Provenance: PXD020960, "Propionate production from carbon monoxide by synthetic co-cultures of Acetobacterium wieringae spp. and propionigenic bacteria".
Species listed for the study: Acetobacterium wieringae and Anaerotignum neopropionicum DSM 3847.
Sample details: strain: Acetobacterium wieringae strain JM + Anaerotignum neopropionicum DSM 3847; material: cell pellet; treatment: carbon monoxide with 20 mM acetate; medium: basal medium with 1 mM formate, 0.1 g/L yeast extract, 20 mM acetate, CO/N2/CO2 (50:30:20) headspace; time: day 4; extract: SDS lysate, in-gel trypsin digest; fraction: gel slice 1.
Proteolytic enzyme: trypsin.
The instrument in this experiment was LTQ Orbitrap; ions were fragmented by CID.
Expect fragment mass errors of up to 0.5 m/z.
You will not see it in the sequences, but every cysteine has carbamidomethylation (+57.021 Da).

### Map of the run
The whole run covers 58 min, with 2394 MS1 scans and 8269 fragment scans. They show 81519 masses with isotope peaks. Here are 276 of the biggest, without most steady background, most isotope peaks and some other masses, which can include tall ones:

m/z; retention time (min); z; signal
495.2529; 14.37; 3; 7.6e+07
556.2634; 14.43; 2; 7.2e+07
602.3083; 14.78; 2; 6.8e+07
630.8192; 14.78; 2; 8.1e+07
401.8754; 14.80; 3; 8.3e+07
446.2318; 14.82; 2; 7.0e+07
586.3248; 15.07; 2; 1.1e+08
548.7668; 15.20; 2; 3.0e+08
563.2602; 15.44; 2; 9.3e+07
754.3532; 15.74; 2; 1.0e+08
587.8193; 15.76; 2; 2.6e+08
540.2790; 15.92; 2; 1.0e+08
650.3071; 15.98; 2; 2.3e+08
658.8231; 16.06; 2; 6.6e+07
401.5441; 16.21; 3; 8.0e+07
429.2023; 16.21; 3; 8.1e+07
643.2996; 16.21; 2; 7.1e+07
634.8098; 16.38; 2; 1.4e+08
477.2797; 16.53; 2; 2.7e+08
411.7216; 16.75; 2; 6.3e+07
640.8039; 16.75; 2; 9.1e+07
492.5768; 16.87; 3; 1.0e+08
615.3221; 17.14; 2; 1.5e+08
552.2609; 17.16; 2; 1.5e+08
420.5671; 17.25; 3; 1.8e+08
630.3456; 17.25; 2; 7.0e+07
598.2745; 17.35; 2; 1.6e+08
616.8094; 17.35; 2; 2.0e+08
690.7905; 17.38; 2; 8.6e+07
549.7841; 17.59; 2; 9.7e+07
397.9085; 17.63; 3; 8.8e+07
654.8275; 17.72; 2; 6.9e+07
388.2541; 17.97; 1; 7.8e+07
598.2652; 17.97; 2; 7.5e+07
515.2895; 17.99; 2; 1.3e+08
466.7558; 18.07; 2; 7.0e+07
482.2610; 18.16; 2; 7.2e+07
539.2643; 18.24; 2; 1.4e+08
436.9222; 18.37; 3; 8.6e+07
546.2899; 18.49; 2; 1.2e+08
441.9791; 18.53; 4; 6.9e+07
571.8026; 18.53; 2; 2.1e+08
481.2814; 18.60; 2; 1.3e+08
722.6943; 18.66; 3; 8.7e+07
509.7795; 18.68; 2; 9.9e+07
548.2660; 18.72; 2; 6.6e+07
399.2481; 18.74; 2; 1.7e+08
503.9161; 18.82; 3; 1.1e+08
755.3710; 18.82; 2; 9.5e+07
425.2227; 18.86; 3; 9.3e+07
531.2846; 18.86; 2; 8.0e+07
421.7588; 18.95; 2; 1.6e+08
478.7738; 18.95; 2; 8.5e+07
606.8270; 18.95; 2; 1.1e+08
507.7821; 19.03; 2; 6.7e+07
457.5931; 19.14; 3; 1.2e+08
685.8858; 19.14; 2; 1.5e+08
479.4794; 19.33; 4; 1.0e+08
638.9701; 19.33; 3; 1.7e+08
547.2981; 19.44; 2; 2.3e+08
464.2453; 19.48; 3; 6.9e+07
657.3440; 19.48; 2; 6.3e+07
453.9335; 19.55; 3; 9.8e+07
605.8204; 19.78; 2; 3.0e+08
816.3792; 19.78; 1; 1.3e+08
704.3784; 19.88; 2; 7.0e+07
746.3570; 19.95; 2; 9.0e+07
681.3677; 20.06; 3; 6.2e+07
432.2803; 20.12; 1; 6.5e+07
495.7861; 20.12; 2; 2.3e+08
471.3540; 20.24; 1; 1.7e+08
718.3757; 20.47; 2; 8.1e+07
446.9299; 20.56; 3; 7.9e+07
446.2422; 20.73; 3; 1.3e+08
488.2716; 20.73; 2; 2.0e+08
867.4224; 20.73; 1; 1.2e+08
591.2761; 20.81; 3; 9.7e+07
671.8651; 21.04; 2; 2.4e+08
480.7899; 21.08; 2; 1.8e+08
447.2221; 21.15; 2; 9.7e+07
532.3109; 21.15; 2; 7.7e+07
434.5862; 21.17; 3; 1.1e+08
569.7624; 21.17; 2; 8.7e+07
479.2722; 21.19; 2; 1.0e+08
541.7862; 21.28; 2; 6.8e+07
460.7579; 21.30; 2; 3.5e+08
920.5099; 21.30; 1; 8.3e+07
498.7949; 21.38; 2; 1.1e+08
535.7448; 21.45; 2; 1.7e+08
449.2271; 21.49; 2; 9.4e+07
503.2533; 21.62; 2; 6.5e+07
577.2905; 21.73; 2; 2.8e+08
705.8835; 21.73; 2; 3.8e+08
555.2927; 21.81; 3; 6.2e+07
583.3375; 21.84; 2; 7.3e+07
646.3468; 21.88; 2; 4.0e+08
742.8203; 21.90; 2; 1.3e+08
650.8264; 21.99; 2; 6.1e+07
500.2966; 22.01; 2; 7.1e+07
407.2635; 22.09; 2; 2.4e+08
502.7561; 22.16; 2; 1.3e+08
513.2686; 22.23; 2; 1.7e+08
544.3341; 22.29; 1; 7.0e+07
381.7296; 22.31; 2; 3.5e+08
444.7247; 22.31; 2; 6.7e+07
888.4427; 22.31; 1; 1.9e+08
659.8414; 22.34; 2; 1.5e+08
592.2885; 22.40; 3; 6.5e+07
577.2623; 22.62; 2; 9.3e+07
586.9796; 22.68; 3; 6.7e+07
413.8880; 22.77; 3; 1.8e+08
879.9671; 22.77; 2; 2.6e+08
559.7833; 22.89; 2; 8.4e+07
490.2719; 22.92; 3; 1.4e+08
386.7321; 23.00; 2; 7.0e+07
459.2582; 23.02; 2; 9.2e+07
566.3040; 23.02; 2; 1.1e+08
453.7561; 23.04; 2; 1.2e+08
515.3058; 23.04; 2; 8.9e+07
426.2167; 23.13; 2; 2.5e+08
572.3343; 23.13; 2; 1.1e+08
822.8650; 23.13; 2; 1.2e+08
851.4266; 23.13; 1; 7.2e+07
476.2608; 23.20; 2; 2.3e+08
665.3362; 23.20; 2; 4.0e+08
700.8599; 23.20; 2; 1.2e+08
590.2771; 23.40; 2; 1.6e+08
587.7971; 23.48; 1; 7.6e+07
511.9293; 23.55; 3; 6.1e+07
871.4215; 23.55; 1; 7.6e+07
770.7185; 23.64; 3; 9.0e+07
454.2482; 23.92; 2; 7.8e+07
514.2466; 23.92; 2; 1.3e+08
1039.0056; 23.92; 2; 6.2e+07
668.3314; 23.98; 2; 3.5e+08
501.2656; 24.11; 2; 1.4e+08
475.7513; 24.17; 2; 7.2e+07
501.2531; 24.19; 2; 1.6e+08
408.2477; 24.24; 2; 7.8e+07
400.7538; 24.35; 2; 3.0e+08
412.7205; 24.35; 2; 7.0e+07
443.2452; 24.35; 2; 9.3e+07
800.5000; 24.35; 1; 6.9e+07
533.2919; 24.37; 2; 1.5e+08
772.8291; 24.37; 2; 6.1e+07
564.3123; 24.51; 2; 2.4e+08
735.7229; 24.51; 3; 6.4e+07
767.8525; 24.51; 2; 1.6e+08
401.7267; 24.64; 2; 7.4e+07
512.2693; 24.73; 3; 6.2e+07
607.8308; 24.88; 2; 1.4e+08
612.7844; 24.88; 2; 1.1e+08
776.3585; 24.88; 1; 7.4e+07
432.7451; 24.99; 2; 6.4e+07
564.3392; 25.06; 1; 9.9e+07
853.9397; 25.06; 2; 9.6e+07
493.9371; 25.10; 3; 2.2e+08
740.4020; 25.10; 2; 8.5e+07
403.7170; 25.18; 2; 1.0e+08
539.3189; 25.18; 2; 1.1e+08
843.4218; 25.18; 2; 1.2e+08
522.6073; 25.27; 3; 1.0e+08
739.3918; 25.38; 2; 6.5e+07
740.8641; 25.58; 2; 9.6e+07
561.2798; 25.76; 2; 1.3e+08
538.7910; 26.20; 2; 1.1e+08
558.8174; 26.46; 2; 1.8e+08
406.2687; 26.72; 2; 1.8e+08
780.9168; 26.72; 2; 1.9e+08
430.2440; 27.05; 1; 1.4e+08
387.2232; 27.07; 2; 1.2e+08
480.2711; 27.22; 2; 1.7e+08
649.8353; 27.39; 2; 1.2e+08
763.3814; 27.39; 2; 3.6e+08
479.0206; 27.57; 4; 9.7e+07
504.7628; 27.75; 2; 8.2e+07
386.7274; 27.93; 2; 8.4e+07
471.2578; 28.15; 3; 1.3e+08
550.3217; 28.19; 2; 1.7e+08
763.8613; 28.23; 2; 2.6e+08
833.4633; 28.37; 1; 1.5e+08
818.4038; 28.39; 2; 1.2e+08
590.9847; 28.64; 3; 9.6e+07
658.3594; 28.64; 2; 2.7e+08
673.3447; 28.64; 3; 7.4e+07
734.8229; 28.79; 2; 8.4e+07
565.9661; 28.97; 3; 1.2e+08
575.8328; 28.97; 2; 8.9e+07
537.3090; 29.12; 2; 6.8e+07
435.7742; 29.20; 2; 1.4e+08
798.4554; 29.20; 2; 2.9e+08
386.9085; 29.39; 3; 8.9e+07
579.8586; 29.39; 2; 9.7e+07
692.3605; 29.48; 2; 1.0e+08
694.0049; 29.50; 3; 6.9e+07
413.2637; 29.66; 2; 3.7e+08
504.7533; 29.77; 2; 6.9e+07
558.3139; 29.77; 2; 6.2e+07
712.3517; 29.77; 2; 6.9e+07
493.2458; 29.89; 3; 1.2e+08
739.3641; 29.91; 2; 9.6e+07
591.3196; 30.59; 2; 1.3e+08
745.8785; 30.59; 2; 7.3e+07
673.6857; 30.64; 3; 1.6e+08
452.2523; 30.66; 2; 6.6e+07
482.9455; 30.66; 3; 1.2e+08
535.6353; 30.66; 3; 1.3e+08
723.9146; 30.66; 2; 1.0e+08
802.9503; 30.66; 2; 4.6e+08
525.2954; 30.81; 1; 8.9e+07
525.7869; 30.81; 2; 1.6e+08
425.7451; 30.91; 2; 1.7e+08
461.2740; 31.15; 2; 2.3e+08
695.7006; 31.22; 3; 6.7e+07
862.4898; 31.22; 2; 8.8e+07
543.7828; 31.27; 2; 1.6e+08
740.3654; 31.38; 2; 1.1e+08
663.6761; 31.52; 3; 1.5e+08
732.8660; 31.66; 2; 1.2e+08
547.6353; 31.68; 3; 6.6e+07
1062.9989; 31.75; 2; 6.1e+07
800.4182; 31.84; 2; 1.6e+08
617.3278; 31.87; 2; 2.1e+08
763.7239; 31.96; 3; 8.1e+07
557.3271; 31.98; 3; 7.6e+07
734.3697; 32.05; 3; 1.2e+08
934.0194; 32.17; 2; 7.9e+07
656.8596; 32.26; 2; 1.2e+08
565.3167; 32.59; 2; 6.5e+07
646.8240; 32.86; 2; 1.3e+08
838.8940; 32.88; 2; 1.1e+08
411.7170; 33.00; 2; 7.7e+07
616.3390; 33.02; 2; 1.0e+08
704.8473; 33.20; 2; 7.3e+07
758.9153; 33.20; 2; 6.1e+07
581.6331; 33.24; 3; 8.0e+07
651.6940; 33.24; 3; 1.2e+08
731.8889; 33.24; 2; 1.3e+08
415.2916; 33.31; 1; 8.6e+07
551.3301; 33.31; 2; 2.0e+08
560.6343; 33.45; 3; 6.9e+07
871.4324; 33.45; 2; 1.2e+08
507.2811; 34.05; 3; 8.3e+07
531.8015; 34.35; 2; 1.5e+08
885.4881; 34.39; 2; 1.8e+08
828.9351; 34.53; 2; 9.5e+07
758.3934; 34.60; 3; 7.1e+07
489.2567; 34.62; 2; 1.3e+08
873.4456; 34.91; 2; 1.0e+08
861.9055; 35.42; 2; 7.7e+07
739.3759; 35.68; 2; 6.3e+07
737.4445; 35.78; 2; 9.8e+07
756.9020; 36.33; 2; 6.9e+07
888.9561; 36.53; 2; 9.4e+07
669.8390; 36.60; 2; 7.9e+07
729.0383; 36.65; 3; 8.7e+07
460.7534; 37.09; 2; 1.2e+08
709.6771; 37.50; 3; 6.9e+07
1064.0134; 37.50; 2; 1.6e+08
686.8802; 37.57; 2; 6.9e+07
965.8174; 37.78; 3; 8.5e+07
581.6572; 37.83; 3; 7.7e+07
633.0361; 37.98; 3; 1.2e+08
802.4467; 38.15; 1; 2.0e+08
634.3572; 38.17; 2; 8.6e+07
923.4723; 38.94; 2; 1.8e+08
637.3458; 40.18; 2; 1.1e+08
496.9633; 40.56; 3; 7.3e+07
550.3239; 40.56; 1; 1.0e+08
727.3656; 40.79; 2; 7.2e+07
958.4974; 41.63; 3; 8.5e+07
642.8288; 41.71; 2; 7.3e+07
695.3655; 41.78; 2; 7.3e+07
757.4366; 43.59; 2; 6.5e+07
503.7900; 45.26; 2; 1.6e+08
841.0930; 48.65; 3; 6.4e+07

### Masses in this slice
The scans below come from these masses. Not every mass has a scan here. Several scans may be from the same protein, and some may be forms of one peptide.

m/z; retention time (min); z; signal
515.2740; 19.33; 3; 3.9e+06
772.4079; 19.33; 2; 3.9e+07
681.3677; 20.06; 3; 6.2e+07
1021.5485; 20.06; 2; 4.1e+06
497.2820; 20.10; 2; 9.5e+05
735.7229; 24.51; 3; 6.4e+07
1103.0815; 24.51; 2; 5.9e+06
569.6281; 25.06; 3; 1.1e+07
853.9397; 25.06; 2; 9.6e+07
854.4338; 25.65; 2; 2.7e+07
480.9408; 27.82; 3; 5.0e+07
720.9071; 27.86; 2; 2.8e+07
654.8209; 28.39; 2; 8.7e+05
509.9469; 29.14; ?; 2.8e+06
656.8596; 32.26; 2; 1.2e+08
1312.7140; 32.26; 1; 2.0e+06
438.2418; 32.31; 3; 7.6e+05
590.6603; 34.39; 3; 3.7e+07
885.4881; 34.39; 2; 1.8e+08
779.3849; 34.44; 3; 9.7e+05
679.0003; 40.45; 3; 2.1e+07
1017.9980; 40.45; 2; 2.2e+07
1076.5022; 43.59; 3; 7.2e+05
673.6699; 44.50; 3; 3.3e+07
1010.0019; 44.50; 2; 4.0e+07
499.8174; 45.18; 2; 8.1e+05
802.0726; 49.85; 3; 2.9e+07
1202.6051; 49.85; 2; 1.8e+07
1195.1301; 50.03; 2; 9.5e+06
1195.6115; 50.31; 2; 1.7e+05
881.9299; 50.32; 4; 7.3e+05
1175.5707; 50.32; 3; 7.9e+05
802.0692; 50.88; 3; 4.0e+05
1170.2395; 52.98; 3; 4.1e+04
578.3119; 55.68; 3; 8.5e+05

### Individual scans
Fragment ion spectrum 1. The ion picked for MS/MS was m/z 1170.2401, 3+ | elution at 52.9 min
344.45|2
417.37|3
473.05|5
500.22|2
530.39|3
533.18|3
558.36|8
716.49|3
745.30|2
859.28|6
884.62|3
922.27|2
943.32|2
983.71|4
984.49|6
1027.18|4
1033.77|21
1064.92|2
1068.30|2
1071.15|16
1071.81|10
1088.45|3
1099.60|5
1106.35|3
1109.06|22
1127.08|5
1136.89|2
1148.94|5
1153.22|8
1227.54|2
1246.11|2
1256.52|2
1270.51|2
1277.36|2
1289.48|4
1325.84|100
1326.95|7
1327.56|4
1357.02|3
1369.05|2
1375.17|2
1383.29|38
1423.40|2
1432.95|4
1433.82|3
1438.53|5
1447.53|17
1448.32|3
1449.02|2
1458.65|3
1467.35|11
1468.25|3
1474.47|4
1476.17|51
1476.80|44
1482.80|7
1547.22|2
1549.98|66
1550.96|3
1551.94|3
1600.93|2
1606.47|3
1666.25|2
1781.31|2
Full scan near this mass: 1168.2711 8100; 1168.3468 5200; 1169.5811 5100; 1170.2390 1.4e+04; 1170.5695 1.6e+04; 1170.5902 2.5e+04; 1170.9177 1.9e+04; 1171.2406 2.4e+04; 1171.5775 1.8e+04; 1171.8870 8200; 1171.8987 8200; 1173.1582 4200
Sequences that fit:
1) ALLLFGEDPNADLSGYDFLMVQDTHLTDAAQK - probable
Annotated peaks: y4 417.37; y9 984.49; y10 1099.60; y11 1227.54; y20²⁺ 1127.08; y24²⁺ 1325.84; y25²⁺ 1383.29; y26²⁺ 1447.53; y27²⁺ 1476.17; y28²⁺ 1549.98; y28³⁺ 1033.77; y29²⁺ 1606.47; y30³⁺ 1109.06; b5 558.36; b12 1256.52; y27-H2O²⁺ 1467.35; a5 530.39

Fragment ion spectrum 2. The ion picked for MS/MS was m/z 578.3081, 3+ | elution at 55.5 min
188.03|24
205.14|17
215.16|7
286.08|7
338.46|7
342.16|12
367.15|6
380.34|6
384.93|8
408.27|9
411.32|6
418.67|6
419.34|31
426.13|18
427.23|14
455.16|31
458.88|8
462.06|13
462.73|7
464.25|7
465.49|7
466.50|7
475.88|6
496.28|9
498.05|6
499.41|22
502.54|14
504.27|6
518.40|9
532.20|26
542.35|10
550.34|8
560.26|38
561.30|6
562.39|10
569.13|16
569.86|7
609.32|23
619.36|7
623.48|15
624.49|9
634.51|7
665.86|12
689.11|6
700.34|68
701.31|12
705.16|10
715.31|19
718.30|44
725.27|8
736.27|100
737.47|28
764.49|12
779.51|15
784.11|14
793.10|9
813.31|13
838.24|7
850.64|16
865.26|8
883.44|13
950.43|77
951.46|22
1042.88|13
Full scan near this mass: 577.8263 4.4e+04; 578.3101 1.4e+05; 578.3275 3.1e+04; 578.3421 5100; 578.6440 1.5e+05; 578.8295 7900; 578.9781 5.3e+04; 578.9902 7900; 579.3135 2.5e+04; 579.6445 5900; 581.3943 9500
Sequences that fit:
1) ADVVLPALAFPEVSGTF - likely
Annotated peaks: y4 411.32; y7 736.27; y8 883.44; b3 286.08; b8 779.51; b9 850.64; b9²⁺ 426.13; b10²⁺ 499.41; y7-H2O 718.30; b4-H2O 367.15; y7 isotope 737.47

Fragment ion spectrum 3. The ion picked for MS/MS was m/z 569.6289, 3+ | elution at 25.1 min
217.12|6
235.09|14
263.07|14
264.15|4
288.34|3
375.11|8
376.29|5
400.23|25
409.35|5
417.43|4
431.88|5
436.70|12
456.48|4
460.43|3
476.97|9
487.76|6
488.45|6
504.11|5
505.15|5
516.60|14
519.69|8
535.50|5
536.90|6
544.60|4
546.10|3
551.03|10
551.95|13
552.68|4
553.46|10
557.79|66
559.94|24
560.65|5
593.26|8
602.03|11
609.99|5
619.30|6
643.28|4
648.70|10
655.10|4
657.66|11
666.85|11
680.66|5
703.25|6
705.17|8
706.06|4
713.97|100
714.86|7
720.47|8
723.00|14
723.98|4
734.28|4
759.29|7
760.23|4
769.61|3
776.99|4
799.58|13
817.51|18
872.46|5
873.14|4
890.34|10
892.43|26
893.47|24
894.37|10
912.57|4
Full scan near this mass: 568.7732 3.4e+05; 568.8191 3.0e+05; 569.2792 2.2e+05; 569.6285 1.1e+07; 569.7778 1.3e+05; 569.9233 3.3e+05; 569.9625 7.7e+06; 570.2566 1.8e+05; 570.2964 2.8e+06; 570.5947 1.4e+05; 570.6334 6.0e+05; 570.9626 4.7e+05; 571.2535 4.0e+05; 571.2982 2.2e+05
Sequences that fit:
1) YVLENGTINTNLNNK - confident
Annotated peaks: y3 375.11; y6 703.25; y7 817.51; y7²⁺ 409.35; y9²⁺ 516.60; y13²⁺ 723.00; b2 263.07; b4 505.15; b5 619.30; b8 890.34; b10²⁺ 553.46; y7-H2O²⁺ 400.23; y13-H2O²⁺ 713.97; b8-H2O²⁺ 436.70; a2 235.09; y11²⁺ or y5 602.03

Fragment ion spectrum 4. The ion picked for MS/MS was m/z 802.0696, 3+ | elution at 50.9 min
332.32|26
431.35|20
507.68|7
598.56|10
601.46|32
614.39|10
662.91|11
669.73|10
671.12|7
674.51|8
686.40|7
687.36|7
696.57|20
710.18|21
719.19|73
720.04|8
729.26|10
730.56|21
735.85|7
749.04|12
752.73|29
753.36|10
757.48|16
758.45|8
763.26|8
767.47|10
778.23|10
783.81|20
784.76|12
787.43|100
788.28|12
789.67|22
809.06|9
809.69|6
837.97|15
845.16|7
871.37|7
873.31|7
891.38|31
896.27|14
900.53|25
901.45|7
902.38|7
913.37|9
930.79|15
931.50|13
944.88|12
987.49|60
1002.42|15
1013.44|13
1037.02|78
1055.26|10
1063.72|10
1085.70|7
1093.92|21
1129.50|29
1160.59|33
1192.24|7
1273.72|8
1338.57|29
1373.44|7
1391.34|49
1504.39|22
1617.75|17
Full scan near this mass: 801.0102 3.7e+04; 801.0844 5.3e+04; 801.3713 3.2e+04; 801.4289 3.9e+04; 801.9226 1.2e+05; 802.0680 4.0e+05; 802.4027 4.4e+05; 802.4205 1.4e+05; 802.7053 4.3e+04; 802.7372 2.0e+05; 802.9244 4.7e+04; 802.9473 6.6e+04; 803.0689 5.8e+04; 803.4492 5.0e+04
Sequences that fit:
1) ASLEDFDIGDEAQIIGEGLVNAK - confident
Annotated peaks: y3 332.32; y4 431.35; y6 601.46; y7 730.56; y8 787.43; y9 900.53; y10 1013.44; y10²⁺ 507.68; y14²⁺ 729.26; y15²⁺ 757.48; y17²⁺ 871.37; y18²⁺ 944.88; y19²⁺ 1002.42; b7 778.23; b8 891.38; b13 1391.34; b13²⁺ 696.57; b14²⁺ 752.73; b15 1617.75; b15²⁺ 809.69; b16²⁺ 837.97; b17²⁺ 902.38; b18²⁺ 930.79; b19²⁺ 987.49; b20²⁺ 1037.02; b21²⁺ 1093.92; b22²⁺ 1129.50; b8-H2O 873.31; b13-H2O²⁺ 687.36; y8 isotope 788.28; y9 isotope 901.45

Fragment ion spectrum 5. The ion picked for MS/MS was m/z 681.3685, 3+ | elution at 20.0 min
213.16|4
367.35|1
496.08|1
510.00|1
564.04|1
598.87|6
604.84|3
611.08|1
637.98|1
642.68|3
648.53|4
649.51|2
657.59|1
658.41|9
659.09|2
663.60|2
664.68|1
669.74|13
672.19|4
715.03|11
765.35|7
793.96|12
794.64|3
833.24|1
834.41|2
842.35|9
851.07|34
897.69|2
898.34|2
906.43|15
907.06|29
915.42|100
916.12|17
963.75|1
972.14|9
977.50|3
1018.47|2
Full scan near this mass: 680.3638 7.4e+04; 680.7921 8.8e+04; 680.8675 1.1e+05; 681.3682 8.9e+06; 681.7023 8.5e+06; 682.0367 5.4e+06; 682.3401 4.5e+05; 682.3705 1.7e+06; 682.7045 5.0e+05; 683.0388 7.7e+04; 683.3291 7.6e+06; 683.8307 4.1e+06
Sequences that fit:
1) VLENGTINTNLNNKEQLK - probable
Annotated peaks: y11²⁺ 658.41; y12²⁺ 715.03; y13²⁺ 765.35; y14²⁺ 793.96; y15²⁺ 851.07; y16²⁺ 915.42; y17²⁺ 972.14; y17³⁺ 648.53; b2 213.16; y16-H2O²⁺ 906.43; y15-H2O²⁺ or y15-NH3²⁺ 842.35

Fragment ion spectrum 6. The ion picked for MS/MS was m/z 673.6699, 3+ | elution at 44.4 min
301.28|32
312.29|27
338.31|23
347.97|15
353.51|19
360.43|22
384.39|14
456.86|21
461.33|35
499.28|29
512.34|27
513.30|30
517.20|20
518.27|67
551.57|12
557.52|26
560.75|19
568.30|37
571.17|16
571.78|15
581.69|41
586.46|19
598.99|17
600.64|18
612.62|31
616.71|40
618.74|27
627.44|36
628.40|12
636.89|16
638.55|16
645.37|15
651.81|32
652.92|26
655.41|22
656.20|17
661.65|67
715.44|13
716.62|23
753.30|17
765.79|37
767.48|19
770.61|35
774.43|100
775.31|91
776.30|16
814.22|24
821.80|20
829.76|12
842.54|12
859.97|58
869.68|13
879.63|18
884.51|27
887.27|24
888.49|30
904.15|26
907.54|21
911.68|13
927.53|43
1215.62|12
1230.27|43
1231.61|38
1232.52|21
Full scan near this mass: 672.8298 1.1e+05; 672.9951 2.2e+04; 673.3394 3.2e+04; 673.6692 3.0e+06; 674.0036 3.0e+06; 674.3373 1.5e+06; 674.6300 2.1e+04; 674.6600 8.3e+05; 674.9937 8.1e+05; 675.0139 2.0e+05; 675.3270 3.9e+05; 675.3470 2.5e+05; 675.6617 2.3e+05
Sequences that fit:
1) MAQAIADILSTDLGSACPGK - probable
Annotated peaks: y3 301.28; y4 461.33; y15²⁺ 753.30; b6 586.46; b9 927.53; b17²⁺ 859.97; b6-H2O 568.30

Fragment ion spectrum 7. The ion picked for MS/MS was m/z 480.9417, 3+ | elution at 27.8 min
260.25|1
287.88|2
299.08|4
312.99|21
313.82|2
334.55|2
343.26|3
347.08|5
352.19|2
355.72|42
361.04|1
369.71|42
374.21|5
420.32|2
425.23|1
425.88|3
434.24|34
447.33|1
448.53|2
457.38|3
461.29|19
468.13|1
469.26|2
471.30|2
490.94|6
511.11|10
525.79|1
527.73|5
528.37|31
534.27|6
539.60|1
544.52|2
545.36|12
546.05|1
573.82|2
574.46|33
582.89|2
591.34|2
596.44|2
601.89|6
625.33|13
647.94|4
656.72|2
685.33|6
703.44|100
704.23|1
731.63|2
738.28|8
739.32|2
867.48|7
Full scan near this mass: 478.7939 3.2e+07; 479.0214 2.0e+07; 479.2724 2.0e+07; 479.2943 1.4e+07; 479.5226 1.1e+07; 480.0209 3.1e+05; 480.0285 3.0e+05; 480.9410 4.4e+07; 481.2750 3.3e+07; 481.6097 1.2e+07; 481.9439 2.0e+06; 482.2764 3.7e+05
Sequences that fit:
1) KAVDNPLELSNLK - confident
Annotated peaks: y3 374.21; y4 461.29; y5 574.46; y5²⁺ 287.88; y6 703.44; y8²⁺ 457.38; b3 299.08; b5 528.37; b6 625.33; b6²⁺ 312.99; b7 738.28; b7²⁺ 369.71; b8 867.48; b8²⁺ 434.24; b9²⁺ 490.94; b10²⁺ 534.27; b11²⁺ 591.34; b5-NH3 511.11; b7 isotope 739.32

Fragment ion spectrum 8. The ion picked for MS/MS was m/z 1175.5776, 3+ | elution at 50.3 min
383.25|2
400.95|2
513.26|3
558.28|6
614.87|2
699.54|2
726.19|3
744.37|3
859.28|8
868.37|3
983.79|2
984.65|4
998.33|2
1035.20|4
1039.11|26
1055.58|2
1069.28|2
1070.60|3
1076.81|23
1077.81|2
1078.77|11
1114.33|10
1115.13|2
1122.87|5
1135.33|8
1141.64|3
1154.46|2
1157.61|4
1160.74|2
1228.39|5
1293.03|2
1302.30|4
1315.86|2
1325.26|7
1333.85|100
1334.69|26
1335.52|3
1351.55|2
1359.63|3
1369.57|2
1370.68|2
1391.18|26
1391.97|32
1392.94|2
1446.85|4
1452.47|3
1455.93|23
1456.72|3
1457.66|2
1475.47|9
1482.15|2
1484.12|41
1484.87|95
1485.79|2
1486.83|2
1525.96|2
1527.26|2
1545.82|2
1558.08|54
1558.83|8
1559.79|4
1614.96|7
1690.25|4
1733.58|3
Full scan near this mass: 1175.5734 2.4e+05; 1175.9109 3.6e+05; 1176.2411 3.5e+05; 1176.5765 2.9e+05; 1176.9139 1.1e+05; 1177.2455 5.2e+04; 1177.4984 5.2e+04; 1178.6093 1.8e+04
Against scan 1, the neutral mass is about 16.01 Da heavier. Recurring here: scan 1's b5. Moved by the same mass, divided by the ion's charge: scan 1's y20²⁺ to 1135.33, y24²⁺ to 1333.85, y25²⁺ to 1391.18, y26²⁺ to 1455.93, y27²⁺ to 1484.12.
Sequences that fit:
1) ALLLFGEDPNADLSGYDFLM[Oxidation]VQDTHLTDAAQK - probable
Annotated peaks: y18²⁺ 1035.20; y19²⁺ 1078.77; y20²⁺ 1135.33; y24²⁺ 1333.85; y25²⁺ 1391.18; y26²⁺ 1455.93; y27²⁺ 1484.12; y28²⁺ 1558.08; y28³⁺ 1039.11; y29³⁺ 1076.81; y30³⁺ 1114.33; b5 558.28; b7 744.37; b8 859.28; b10 1070.60; b11 1141.64; b13 1369.57; b13-H2O 1351.55; a4 383.25; y27-H2O²⁺ or y27-NH3²⁺ 1475.47; b13 isotope 1370.68

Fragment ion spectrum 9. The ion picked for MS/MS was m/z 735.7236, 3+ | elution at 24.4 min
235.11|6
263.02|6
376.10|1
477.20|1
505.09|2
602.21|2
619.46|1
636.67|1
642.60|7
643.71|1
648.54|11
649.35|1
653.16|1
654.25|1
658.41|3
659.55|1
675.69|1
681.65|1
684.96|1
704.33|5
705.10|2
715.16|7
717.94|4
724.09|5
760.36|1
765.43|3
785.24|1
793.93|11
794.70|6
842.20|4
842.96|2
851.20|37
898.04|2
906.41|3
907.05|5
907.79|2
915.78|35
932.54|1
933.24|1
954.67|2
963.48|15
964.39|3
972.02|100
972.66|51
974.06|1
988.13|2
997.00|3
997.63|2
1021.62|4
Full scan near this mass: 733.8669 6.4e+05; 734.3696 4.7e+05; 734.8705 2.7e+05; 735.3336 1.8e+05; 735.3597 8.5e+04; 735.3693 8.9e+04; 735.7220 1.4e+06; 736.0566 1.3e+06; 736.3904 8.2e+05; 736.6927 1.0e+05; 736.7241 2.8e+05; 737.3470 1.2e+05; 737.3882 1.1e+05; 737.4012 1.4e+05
Against scan 5, the neutral mass is about 163.07 Da heavier. The peaks in common include scan 5's y13²⁺, y14²⁺, y15²⁺, y16²⁺, y17²⁺ and y17³⁺.
Sequences that fit:
1) YVLENGTINTNLNNKEQLK - probable
Annotated peaks: y13²⁺ 765.43; y14²⁺ 793.93; y15²⁺ 851.20; y16²⁺ 915.78; y17²⁺ 972.02; y17³⁺ 648.54; b2 263.02; b13²⁺ 724.09; a2 235.11; y17-NH3²⁺ or y17-H2O²⁺ 963.48

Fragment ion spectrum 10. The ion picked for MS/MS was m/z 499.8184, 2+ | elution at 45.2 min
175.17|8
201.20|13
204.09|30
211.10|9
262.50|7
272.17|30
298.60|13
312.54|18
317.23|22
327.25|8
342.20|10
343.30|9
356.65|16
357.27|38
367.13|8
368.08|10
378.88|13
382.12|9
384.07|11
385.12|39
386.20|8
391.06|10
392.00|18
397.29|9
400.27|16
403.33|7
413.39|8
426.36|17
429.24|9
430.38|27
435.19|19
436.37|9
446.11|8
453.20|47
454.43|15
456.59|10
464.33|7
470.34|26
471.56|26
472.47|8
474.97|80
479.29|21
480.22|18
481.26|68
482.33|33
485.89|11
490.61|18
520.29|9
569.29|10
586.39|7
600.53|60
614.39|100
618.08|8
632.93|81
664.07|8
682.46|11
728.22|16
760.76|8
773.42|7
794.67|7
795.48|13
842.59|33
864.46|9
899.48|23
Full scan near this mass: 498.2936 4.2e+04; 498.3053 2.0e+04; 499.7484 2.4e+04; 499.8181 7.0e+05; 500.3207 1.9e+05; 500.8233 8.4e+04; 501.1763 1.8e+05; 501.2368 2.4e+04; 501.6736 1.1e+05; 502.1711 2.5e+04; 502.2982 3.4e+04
Sequences that fit:
1) VGDILALLGK - confident
Annotated peaks: y2 204.09; y3 317.23; y4 430.38; y6 614.39; y8 842.59; y9 899.48; b3 272.17; b4 385.12; b6 569.29; b7 682.46; b8 795.48; b4-H2O 367.13; a4 357.27; b4 isotope 386.20

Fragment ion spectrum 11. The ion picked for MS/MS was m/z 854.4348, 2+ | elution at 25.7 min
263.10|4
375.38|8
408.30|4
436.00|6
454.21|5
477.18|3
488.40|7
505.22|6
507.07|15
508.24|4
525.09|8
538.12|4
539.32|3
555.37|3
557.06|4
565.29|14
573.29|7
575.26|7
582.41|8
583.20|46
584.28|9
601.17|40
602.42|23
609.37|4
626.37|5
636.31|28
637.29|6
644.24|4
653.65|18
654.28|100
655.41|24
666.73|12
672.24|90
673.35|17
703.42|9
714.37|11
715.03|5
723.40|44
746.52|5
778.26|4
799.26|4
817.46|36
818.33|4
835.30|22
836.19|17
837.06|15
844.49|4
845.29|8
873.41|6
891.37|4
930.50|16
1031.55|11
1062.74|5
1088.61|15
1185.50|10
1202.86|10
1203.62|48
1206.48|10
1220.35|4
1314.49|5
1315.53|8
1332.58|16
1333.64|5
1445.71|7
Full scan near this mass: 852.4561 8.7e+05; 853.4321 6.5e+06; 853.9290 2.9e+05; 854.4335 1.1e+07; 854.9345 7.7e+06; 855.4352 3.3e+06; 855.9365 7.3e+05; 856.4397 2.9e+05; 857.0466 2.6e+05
Compared with scan 3, the neutral mass is about 0.99 Da heavier. Shared peaks include scan 3's b2, b4, y6, y7 and y13²⁺.
Sequences that fit:
1) YVLEN[Deamidated]GTINTNLNNK - confident
Annotated peaks: y4 488.40; y6 703.42; y7 817.46; y8 930.50; y9 1031.55; y10 1088.61; y11 1203.62; y12 1332.58; y12²⁺ 666.73; y13 1445.71; y13²⁺ 723.40; b2 263.10; b4 505.22; b7 778.26; b8 891.37; b12 1333.64; y13-H2O²⁺ 714.37; b8-H2O 873.41; y5 or y11²⁺ 602.42; y7 isotope 818.33

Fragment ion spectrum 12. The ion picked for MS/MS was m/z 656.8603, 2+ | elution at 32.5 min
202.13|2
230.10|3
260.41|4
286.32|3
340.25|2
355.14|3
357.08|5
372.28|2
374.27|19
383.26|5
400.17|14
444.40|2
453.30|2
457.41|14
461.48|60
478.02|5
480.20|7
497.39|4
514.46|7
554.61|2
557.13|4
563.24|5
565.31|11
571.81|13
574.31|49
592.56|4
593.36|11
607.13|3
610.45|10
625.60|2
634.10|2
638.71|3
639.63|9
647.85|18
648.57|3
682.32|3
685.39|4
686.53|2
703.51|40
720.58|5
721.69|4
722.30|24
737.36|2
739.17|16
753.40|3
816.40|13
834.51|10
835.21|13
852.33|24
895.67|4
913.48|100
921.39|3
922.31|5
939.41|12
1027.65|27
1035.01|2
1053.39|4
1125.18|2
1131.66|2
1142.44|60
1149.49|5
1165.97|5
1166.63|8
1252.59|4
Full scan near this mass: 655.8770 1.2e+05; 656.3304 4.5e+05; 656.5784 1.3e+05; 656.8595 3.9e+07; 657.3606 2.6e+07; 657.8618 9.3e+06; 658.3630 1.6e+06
Compared with scan 7, this peptide measures about 128.10 Da lighter. Shared peaks include that scan's y3, y4, y5, y6 and y8²⁺. Moved by the same mass: that scan's b5 to 400.17 (b4 here), b6 to 497.39 (b5 here), b7 to 610.45 (b6 here), b8 to 739.17 (b7 here).
Sequences that fit:
1) AVDNPLELSNLK - confident
Annotated peaks: y3 374.27; y4 461.48; y5 574.31; y6 703.51; y7 816.40; y8 913.48; y8²⁺ 457.41; y9 1027.65; y9²⁺ 514.46; y10 1142.44; y10²⁺ 571.81; b4 400.17; b5 497.39; b6 610.45; b7 739.17; b8 852.33; b9 939.41; b10 1053.39; b11 1166.63; y6-H2O 685.39; b4-NH3 383.26; b5-NH3 480.20; b6-NH3 593.36; b7-NH3 722.30; b8-H2O 834.51; b8-NH3 835.21; b9-H2O 921.39; b9-NH3 922.31; b11-NH3 1149.49; a4 372.28; parent-H2O²⁺ 647.85; y6-H2O isotope 686.53

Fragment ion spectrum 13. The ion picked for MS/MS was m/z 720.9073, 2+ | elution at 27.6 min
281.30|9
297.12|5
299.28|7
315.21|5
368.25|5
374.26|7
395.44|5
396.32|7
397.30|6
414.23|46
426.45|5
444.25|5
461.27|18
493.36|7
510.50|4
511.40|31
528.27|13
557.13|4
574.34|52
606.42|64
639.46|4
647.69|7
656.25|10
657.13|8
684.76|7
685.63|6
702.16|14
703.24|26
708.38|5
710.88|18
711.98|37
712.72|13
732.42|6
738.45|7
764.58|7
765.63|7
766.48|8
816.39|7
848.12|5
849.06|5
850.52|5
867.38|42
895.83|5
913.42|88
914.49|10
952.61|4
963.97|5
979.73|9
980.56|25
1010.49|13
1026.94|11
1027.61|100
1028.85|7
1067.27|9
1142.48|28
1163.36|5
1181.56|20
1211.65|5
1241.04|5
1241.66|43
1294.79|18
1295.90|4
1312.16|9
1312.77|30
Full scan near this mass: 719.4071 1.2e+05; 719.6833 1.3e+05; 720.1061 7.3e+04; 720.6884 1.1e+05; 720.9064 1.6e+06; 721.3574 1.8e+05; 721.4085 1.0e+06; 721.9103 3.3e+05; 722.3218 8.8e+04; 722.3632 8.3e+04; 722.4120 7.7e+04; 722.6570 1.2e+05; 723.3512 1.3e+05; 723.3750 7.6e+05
The same neutral mass as scan 7, at another charge and at about the same time. Shared peaks include scan 7's b3, b5, b7, b8, y3, y4, y5 and y6.
Sequences that fit:
1) KAVDNPLELSNLK - confident
Annotated peaks: y3 374.26; y4 461.27; y5 574.34; y6 703.24; y7 816.39; y8 913.42; y9 1027.61; y10 1142.48; y11 1241.66; y12 1312.77; b3 299.28; b4 414.23; b5 528.27; b7 738.45; b8 867.38; b9 980.56; b11 1181.56; b12 1294.79; y4-NH3 444.25; y9-NH3 1010.49; b3-H2O 281.30; b4-H2O 396.32; b8-NH3 850.52; a9 952.61; parent-H2O²⁺ 711.98; parent-NH3²⁺ 712.72; y8 isotope 914.49; b12 isotope 1295.90

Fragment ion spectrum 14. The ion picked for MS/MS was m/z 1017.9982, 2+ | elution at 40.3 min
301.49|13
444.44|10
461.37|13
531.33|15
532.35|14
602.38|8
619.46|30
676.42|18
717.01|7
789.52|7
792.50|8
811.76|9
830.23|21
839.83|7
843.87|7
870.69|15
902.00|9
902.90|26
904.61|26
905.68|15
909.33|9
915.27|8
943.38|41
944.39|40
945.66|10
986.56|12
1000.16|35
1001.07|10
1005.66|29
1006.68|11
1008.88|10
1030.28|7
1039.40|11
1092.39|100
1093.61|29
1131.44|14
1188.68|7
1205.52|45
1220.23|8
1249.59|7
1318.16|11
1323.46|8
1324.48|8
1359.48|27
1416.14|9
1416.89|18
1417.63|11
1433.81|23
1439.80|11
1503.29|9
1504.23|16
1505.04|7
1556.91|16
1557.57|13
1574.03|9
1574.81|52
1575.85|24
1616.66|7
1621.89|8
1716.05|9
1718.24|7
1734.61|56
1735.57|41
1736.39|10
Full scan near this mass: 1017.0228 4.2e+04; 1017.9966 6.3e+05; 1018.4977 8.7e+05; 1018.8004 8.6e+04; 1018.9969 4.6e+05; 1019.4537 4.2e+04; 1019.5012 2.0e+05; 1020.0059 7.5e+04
Relative to scan 6, this peptide measures about 15.99 Da heavier. The peaks in common include that scan's y4. Moved by the same mass: that scan's b6 to 602.38, b9 to 943.38.
Sequences that fit:
1) M[Oxidation]AQAIADILSTDLGSACPGK - confident
Annotated peaks: y4 461.37; y6 619.46; y7 676.42; y8 789.52; y9 904.61; y10 1005.66; y11 1092.39; y12 1205.52; y14 1433.81; y18²⁺ 909.33; b5 531.33; b6 602.38; b8 830.23; b9 943.38; b11 1131.44; b13 1359.48; b14 1416.89; b16 1574.81; b17 1734.61; y12-NH3 1188.68; b16-H2O 1556.91; parent-H2O²⁺ 1008.88; y9 isotope 905.68; y10 isotope 1006.68; b16 isotope 1575.85; b17 isotope 1735.57

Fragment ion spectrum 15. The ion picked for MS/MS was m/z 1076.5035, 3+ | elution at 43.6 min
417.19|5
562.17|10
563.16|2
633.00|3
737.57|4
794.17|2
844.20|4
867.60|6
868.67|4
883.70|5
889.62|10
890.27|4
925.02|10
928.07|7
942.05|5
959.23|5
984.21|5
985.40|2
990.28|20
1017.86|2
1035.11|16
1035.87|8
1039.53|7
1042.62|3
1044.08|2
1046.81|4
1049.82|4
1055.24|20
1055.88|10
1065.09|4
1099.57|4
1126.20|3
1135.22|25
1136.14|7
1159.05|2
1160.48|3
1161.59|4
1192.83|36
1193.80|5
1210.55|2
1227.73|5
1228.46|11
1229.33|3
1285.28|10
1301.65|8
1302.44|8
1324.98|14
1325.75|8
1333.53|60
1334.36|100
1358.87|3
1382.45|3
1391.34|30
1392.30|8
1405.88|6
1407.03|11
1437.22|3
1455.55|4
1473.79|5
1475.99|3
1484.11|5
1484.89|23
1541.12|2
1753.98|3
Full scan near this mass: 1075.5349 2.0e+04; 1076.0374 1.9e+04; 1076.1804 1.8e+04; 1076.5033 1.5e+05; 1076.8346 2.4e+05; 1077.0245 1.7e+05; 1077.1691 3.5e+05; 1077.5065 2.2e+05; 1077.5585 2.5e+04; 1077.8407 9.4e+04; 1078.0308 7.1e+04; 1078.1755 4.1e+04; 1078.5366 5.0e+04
Compared with scan 8, this peptide measures about 297.22 Da lighter. The peaks in common include scan 8's y18²⁺, y20²⁺, y24²⁺, y25²⁺ and y27²⁺. Shifted by that mass: that scan's b8 to 562.17 (b5 here), b11 to 844.20 (b8 here).
Sequences that fit:
1) LFGEDPNADLSGYDFLM[Oxidation]VQDTHLTDAAQK - confident
Annotated peaks: y4 417.19; y10 1099.57; y11 1227.73; y13 1473.79; y13²⁺ 737.57; y14²⁺ 794.17; y15²⁺ 867.60; y16²⁺ 925.02; y18²⁺ 1035.11; y20²⁺ 1135.22; y21²⁺ 1192.83; y22²⁺ 1228.46; y23²⁺ 1285.28; y24²⁺ 1333.53; y24³⁺ 889.62; y25²⁺ 1391.34; y27²⁺ 1484.11; y27³⁺ 990.28; b5 562.17; b8 844.20; b9 959.23; b19²⁺ 1065.09; b28²⁺ 1541.12; y11-NH3 1210.55; b19-H2O²⁺ 1055.88; y24-H2O²⁺ or y24-NH3²⁺ 1324.98; b5 isotope 563.16

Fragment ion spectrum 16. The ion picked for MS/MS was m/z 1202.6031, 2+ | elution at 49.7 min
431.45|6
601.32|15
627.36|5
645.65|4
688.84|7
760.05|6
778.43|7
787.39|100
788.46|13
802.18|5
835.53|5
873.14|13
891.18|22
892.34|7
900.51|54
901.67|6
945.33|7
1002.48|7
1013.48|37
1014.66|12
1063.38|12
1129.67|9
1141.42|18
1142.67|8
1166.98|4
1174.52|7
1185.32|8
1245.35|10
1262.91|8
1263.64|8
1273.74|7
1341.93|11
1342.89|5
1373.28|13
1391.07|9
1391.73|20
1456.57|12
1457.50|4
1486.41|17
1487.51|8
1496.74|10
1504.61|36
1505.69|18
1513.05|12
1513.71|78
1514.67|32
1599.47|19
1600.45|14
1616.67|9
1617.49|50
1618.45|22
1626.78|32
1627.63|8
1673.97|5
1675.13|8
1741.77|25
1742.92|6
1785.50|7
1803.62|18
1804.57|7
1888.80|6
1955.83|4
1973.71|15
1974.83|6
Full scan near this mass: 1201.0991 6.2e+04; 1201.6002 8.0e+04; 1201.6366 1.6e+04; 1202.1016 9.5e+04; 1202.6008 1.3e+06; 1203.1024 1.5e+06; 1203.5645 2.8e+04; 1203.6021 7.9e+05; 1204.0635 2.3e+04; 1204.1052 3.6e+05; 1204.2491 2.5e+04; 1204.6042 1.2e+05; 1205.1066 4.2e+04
The same neutral mass as scan 4, in a different charge state. Shared peaks include scan 4's b7, b8, b15, y6, y8, y9, y10 and y19²⁺.
Sequences that fit:
1) ASLEDFDIGDEAQIIGEGLVNAK - confident
Annotated peaks: y6 601.32; y8 787.39; y9 900.51; y10 1013.48; y11 1141.42; y14 1456.57; y15 1513.71; y16 1626.78; y17 1741.77; y18 1888.80; y19²⁺ 1002.48; y22²⁺ 1166.98; b7 778.43; b8 891.18; b10 1063.38; b12 1263.64; b14 1504.61; b15 1617.49; b17 1803.62; b19 1973.71; y15-NH3 1496.74; b11-H2O 1174.52; b12-H2O 1245.35; b19-H2O 1955.83; y8 isotope 788.46; b8 isotope 892.34; y9 isotope 901.67; y10 isotope 1014.66; y14 isotope 1457.50; b14 isotope 1505.69; y15 isotope 1514.67; b15 isotope 1618.45; y16 isotope 1627.63; y17 isotope 1742.92; b17 isotope 1804.57; b19 isotope 1974.83

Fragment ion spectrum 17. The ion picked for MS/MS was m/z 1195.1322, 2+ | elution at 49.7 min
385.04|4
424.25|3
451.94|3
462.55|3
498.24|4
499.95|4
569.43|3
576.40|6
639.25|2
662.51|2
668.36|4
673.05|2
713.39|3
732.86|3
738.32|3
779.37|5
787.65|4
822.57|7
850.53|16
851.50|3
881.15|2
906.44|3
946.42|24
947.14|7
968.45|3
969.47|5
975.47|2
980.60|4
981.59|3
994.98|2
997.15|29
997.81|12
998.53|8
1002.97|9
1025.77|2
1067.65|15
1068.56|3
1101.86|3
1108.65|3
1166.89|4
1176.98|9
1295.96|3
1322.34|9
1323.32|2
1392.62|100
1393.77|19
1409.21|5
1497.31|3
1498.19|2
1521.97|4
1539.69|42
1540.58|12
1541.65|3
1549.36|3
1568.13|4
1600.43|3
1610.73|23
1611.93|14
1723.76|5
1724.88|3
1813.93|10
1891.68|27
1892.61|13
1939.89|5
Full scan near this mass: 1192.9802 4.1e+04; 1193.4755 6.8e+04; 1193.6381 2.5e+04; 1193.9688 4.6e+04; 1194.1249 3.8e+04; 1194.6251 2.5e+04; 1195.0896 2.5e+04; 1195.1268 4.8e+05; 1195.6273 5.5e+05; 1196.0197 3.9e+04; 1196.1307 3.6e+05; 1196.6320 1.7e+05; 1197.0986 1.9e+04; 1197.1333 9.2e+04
Sequences that fit:
1) ADVVLPALAFPEVSGTFVNTEGR - confident
Annotated peaks: y5 576.40; y10 1067.65; y13 1392.62; y14 1539.69; y15 1610.73; y16 1723.76; y18 1891.68; y18²⁺ 946.42; y19²⁺ 1002.97; b4 385.04; b5 498.24; b8 779.37; b9 850.53; b10 997.81; b18 1813.93; y8-NH3 906.44; a10 969.47; b9 isotope 851.50; y10 isotope 1068.56; y13 isotope 1393.77; y14 isotope 1540.58; y16 isotope 1724.88; y18 isotope 1892.61

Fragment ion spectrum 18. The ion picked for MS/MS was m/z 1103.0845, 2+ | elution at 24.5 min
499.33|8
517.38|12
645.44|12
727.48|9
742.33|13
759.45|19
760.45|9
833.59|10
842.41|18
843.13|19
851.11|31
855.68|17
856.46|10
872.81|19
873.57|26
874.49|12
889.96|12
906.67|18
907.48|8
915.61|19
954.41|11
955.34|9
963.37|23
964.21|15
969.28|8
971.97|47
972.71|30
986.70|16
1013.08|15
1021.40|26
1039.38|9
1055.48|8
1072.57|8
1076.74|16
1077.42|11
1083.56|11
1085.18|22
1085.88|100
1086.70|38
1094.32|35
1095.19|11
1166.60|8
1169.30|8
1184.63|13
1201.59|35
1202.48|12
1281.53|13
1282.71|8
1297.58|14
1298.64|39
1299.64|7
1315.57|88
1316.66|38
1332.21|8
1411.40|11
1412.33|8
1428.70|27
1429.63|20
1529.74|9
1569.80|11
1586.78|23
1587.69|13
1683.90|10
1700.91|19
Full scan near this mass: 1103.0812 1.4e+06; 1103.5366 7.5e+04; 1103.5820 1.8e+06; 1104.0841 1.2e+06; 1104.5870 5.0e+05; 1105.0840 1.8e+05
The same neutral mass as scan 9, at another charge and at about the same time. Recurring here: that scan's y15²⁺, y16²⁺ and y17²⁺.
Sequences that fit:
1) YVLENGTINTNLNNKEQLK - confident
Annotated peaks: y4 517.38; y5 645.44; y6 759.45; y7 873.57; y8 986.70; y10 1201.59; y11 1315.57; y13 1529.74; y14 1586.78; y15 1700.91; y15²⁺ 851.11; y16²⁺ 915.61; y17²⁺ 971.97; y4-H2O 499.33; y6-NH3 742.33; y9-NH3 1083.56; y10-NH3 1184.63; y11-H2O 1297.58; y11-NH3 1298.64; y14-NH3 1569.80; y15-NH3 1683.90; y12 or b13-H2O 1428.70; parent-H2O²⁺ 1094.32; y6 isotope 760.45; y7 isotope 874.49; y11-NH3 isotope 1299.64; y11 isotope 1316.66; y14 isotope 1587.69

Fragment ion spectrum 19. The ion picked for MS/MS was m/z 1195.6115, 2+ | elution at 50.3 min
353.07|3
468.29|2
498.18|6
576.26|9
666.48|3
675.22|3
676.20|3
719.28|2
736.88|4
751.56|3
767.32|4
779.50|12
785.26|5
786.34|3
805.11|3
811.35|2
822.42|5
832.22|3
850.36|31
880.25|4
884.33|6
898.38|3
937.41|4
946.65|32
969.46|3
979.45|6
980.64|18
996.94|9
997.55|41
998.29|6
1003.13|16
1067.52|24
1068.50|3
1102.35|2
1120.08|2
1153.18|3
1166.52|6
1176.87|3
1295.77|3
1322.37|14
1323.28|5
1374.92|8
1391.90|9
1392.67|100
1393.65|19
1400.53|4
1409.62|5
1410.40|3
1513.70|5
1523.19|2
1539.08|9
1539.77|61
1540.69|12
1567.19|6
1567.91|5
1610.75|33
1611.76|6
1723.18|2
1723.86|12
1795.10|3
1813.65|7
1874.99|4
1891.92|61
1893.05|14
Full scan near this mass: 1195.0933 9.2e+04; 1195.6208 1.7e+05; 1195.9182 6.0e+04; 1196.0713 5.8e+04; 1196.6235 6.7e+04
Sequences that fit:
1) ADVVLPALAFPEVSGTFVNTEGR isolated at M+1 - probable
Annotated peaks: y5 576.26; y6 675.22; y7 822.42; y9 980.64; y10 1067.52; y11 1166.52; y13 1392.67; y14 1539.77; y15 1610.75; y16 1723.86; y18 1891.92; y18²⁺ 946.65; y19²⁺ 1003.13; b5 498.18; b7 666.48; b8 779.50; b9 850.36; b10 997.55; b14 1409.62; b16 1567.91; y18-NH3 1874.99; y18-H2O²⁺ 937.41; b10-H2O 979.45; a8 751.56; y10 isotope 1068.50; y13 isotope 1393.65; y14 isotope 1540.69; y15 isotope 1611.76; y18 isotope 1893.05

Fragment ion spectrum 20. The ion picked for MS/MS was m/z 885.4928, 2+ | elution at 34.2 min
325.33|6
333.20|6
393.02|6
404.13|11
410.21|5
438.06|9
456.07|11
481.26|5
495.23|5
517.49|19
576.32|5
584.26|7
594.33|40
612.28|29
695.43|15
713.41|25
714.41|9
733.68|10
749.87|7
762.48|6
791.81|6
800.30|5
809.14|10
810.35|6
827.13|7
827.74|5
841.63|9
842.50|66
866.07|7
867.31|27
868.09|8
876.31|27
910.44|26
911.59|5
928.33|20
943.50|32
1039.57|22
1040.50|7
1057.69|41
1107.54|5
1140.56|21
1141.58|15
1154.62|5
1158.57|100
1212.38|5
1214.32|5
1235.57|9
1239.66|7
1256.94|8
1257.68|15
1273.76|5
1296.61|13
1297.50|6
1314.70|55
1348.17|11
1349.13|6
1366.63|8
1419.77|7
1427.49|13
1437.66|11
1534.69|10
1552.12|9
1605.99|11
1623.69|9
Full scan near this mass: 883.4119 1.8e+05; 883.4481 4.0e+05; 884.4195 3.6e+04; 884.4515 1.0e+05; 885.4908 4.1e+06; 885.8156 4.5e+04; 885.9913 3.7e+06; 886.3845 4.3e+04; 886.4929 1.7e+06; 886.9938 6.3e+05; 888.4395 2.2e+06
Sequences that fit:
1) GLTALGVTNTPEVLADAK - confident
Annotated peaks: y3 333.20; y4 404.13; y5 517.49; y8 842.50; y9 943.50; y10 1057.69; y11 1158.57; y12 1257.68; y13 1314.70; y15²⁺ 749.87; b5 456.07; b7 612.28; b8 713.41; b10 928.33; b12 1154.62; b14 1366.63; b15 1437.66; b17 1623.69; y10-H2O 1039.57; y11-H2O 1140.56; y12-H2O 1239.66; y13-H2O 1296.61; b4-H2O 325.33; b5-H2O 438.06; b6-H2O 495.23; b7-H2O 594.33; b8-H2O 695.43; b10-H2O 910.44; b13-H2O 1235.57; b15-H2O 1419.77; b16-H2O 1534.69; b17-H2O 1605.99; a7 584.26; parent-H2O²⁺ 876.31; b8 isotope 714.41; y11-H2O isotope 1141.58; y13-H2O isotope 1297.50

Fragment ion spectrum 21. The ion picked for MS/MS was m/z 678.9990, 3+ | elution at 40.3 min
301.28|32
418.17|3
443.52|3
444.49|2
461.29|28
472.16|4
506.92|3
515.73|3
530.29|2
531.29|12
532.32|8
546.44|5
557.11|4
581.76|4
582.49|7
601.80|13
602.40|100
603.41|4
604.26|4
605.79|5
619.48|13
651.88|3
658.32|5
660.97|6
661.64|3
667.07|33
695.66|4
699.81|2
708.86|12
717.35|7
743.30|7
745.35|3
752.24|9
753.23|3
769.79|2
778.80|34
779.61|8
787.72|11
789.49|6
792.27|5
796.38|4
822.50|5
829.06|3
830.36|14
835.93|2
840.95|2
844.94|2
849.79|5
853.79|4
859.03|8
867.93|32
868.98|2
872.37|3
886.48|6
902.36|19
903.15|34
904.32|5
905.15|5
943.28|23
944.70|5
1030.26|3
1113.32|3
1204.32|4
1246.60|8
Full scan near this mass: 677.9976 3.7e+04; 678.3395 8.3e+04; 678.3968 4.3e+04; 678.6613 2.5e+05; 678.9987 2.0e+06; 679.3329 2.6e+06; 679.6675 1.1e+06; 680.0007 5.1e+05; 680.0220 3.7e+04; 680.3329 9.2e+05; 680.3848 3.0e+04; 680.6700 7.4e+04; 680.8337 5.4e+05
Same neutral mass as scan 14, at another charge and at about the same time. Recurring here: that scan's b5, b6, b8, y4, y6 and y8.
Sequences that fit:
1) M[Oxidation]AQAIADILSTDLGSACPGK - confident
Annotated peaks: y3 301.28; y4 461.29; y5 532.32; y6 619.48; y8 789.49; y17²⁺ 844.94; y19²⁺ 944.70; b4 418.17; b5 531.29; b6 602.40; b7 717.35; b8 830.36; b12 1246.60; b16²⁺ 787.72; b17²⁺ 867.93; y7-H2O 658.32; y9-H2O 886.48; b16-H2O²⁺ 778.80; b17-H2O²⁺ 859.03

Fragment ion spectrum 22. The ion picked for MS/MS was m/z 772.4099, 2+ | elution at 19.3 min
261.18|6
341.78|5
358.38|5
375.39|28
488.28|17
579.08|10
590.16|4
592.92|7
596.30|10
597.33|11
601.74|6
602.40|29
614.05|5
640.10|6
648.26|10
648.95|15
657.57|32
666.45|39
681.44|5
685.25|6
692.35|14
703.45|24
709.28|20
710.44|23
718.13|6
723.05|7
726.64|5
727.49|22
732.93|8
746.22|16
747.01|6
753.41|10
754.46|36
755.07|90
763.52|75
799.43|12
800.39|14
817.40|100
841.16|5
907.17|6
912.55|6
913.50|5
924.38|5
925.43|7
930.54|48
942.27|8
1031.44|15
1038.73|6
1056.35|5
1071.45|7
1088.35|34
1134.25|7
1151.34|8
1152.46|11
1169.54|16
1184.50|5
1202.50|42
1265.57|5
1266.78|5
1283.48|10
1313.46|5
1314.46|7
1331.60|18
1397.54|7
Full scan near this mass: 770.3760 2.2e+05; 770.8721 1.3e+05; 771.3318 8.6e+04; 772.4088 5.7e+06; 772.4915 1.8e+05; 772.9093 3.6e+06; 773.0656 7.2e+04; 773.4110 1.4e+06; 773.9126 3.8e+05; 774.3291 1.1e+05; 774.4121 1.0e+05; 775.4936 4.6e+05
Against scan 3, this peptide measures about 163.06 Da lighter. Shared peaks include that scan's y3, y6, y7 and y13²⁺. Moved by the same mass: that scan's b8 to 727.49 (b7 here).
Sequences that fit:
1) VLENGTINTNLNNK - confident
Annotated peaks: y2 261.18; y3 375.39; y4 488.28; y5 602.40; y6 703.45; y7 817.40; y8 930.54; y9 1031.44; y10 1088.35; y11 1202.50; y11²⁺ 601.74; y12 1331.60; y12²⁺ 666.45; y13²⁺ 723.05; b7 727.49; b10 1056.35; b11 1169.54; b12 1283.48; b13 1397.54; y6-H2O 685.25; y7-H2O 799.43; y7-NH3 800.39; y8-H2O 912.55; y10-NH3 1071.45; y11-H2O 1184.50; y12-H2O²⁺ 657.57; b6-H2O 596.30; b6-NH3 597.33; b7-H2O 709.28; b7-NH3 710.44; b9-H2O 924.38; b9-NH3 925.43; b11-NH3 1152.46; b12-H2O 1265.57; b12-NH3 1266.78; parent-H2O²⁺ 763.52

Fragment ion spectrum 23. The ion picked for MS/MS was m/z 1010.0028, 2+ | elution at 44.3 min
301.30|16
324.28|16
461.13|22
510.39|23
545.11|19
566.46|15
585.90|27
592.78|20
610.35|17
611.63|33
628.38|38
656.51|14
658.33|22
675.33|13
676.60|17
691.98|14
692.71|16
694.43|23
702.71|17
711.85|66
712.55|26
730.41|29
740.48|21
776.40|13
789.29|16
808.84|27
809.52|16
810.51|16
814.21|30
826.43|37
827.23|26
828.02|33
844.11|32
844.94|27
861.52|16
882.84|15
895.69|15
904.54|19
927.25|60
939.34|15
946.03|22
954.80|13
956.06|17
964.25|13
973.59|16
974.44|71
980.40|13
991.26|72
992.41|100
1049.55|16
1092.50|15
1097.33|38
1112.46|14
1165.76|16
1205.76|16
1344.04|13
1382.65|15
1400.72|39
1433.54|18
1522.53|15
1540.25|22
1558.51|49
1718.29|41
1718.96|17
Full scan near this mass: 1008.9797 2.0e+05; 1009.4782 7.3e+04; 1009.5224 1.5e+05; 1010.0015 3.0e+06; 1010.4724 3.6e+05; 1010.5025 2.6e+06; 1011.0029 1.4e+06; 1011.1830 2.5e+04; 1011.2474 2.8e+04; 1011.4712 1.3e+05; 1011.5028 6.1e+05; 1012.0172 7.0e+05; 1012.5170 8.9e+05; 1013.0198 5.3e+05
Relative to scan 21, the neutral mass is about 15.98 Da lighter. Shared peaks include scan 21's y4 and y8. Shifted by that mass: that scan's b8 to 814.21.
Sequences that fit:
1) MAQAIADILSTDLGSACPGK - confident
Annotated peaks: y4 461.13; y8 789.29; y11 1092.50; y14 1433.54; y16²⁺ 809.52; b6 585.90; b8 814.21; b9 927.25; b14 1400.72; b16 1558.51; b11-H2O 1097.33; b14-H2O 1382.65

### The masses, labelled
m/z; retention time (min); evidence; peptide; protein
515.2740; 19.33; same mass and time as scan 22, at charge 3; VLENGTINTNLNNK; Molybdopterin-dependent oxidoreductase (A0A5D0WW32)
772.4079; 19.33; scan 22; VLENGTINTNLNNK; Molybdopterin-dependent oxidoreductase (A0A5D0WW32)
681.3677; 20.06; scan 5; VLENGTINTNLNNKEQLK; Molybdopterin-dependent oxidoreductase (A0A5D0WW32)
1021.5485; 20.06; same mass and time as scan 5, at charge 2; VLENGTINTNLNNKEQLK; Molybdopterin-dependent oxidoreductase (A0A5D0WW32)
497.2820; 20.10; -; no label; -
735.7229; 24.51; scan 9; YVLENGTINTNLNNKEQLK; Molybdopterin-dependent oxidoreductase (A0A5D0WW32)
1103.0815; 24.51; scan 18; YVLENGTINTNLNNKEQLK; Molybdopterin-dependent oxidoreductase (A0A5D0WW32)
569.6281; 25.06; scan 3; YVLENGTINTNLNNK; Molybdopterin-dependent oxidoreductase (A0A5D0WW32)
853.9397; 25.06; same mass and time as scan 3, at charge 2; YVLENGTINTNLNNK; Molybdopterin-dependent oxidoreductase (A0A5D0WW32)
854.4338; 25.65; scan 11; YVLEN[Deamidated]GTINTNLNNK; Molybdopterin-dependent oxidoreductase (A0A5D0WW32)
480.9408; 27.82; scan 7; KAVDNPLELSNLK; Molybdopterin-dependent oxidoreductase (A0A5D0WW32)
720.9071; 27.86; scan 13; KAVDNPLELSNLK; Molybdopterin-dependent oxidoreductase (A0A5D0WW32)
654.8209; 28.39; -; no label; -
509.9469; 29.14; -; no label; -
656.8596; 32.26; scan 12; AVDNPLELSNLK; Molybdopterin-dependent oxidoreductase (A0A5D0WW32)
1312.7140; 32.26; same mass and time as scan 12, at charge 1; AVDNPLELSNLK; Molybdopterin-dependent oxidoreductase (A0A5D0WW32)
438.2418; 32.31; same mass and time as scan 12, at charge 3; AVDNPLELSNLK; Molybdopterin-dependent oxidoreductase (A0A5D0WW32)
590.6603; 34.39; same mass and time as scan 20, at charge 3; GLTALGVTNTPEVLADAK; Molybdopterin-dependent oxidoreductase (A0A5D0WW32)
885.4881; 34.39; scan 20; GLTALGVTNTPEVLADAK; Molybdopterin-dependent oxidoreductase (A0A5D0WW32)
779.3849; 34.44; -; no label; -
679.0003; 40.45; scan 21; M[Oxidation]AQAIADILSTDLGSACPGK; Molybdopterin-dependent oxidoreductase (A0A5D0WW32)
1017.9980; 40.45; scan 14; M[Oxidation]AQAIADILSTDLGSACPGK; Molybdopterin-dependent oxidoreductase (A0A5D0WW32)
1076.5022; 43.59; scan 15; LFGEDPNADLSGYDFLM[Oxidation]VQDTHLTDAAQK; Molybdopterin-dependent oxidoreductase (A0A5D0WW32)
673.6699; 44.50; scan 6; MAQAIADILSTDLGSACPGK; Molybdopterin-dependent oxidoreductase (A0A5D0WW32)
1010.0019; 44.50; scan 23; MAQAIADILSTDLGSACPGK; Molybdopterin-dependent oxidoreductase (A0A5D0WW32)
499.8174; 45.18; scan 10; VGDILALLGK; Molybdopterin-dependent oxidoreductase (A0A5D0WW32)
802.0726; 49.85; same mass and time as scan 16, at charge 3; ASLEDFDIGDEAQIIGEGLVNAK; Molybdopterin-dependent oxidoreductase (A0A5D0WW32)
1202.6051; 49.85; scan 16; ASLEDFDIGDEAQIIGEGLVNAK; Molybdopterin-dependent oxidoreductase (A0A5D0WW32)
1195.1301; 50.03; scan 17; ADVVLPALAFPEVSGTFVNTEGR; Molybdopterin-dependent oxidoreductase (A0A5D0WW32)
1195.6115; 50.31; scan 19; ADVVLPALAFPEVSGTFVNTEGR isolated at M+1; Molybdopterin-dependent oxidoreductase (A0A5D0WW32)
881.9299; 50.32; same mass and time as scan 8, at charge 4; ALLLFGEDPNADLSGYDFLM[Oxidation]VQDTHLTDAAQK; Molybdopterin-dependent oxidoreductase (A0A5D0WW32)
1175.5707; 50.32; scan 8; ALLLFGEDPNADLSGYDFLM[Oxidation]VQDTHLTDAAQK; Molybdopterin-dependent oxidoreductase (A0A5D0WW32)
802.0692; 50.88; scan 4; ASLEDFDIGDEAQIIGEGLVNAK; Molybdopterin-dependent oxidoreductase (A0A5D0WW32)
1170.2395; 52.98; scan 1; ALLLFGEDPNADLSGYDFLMVQDTHLTDAAQK; Molybdopterin-dependent oxidoreductase (A0A5D0WW32)
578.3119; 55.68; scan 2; ADVVLPALAFPEVSGTF (uncertain); Molybdopterin-dependent oxidoreductase (A0A5D0WW32), if the peptide is right

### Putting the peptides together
- Scans 1, 3, 4, 5, 6, 7, 8, 9, 10, 11, 12, 13, 14, 15, 16, 17, 18, 19, 20, 21, 22 and 23: 13 peptides of Molybdopterin-dependent oxidoreductase (FXB42_01835, A0A5D0WW32). These scans cover residues 908-949, 968-977, 996-1068 and 1074-1106 of its 1171 residues. Scan 2 may belong here too.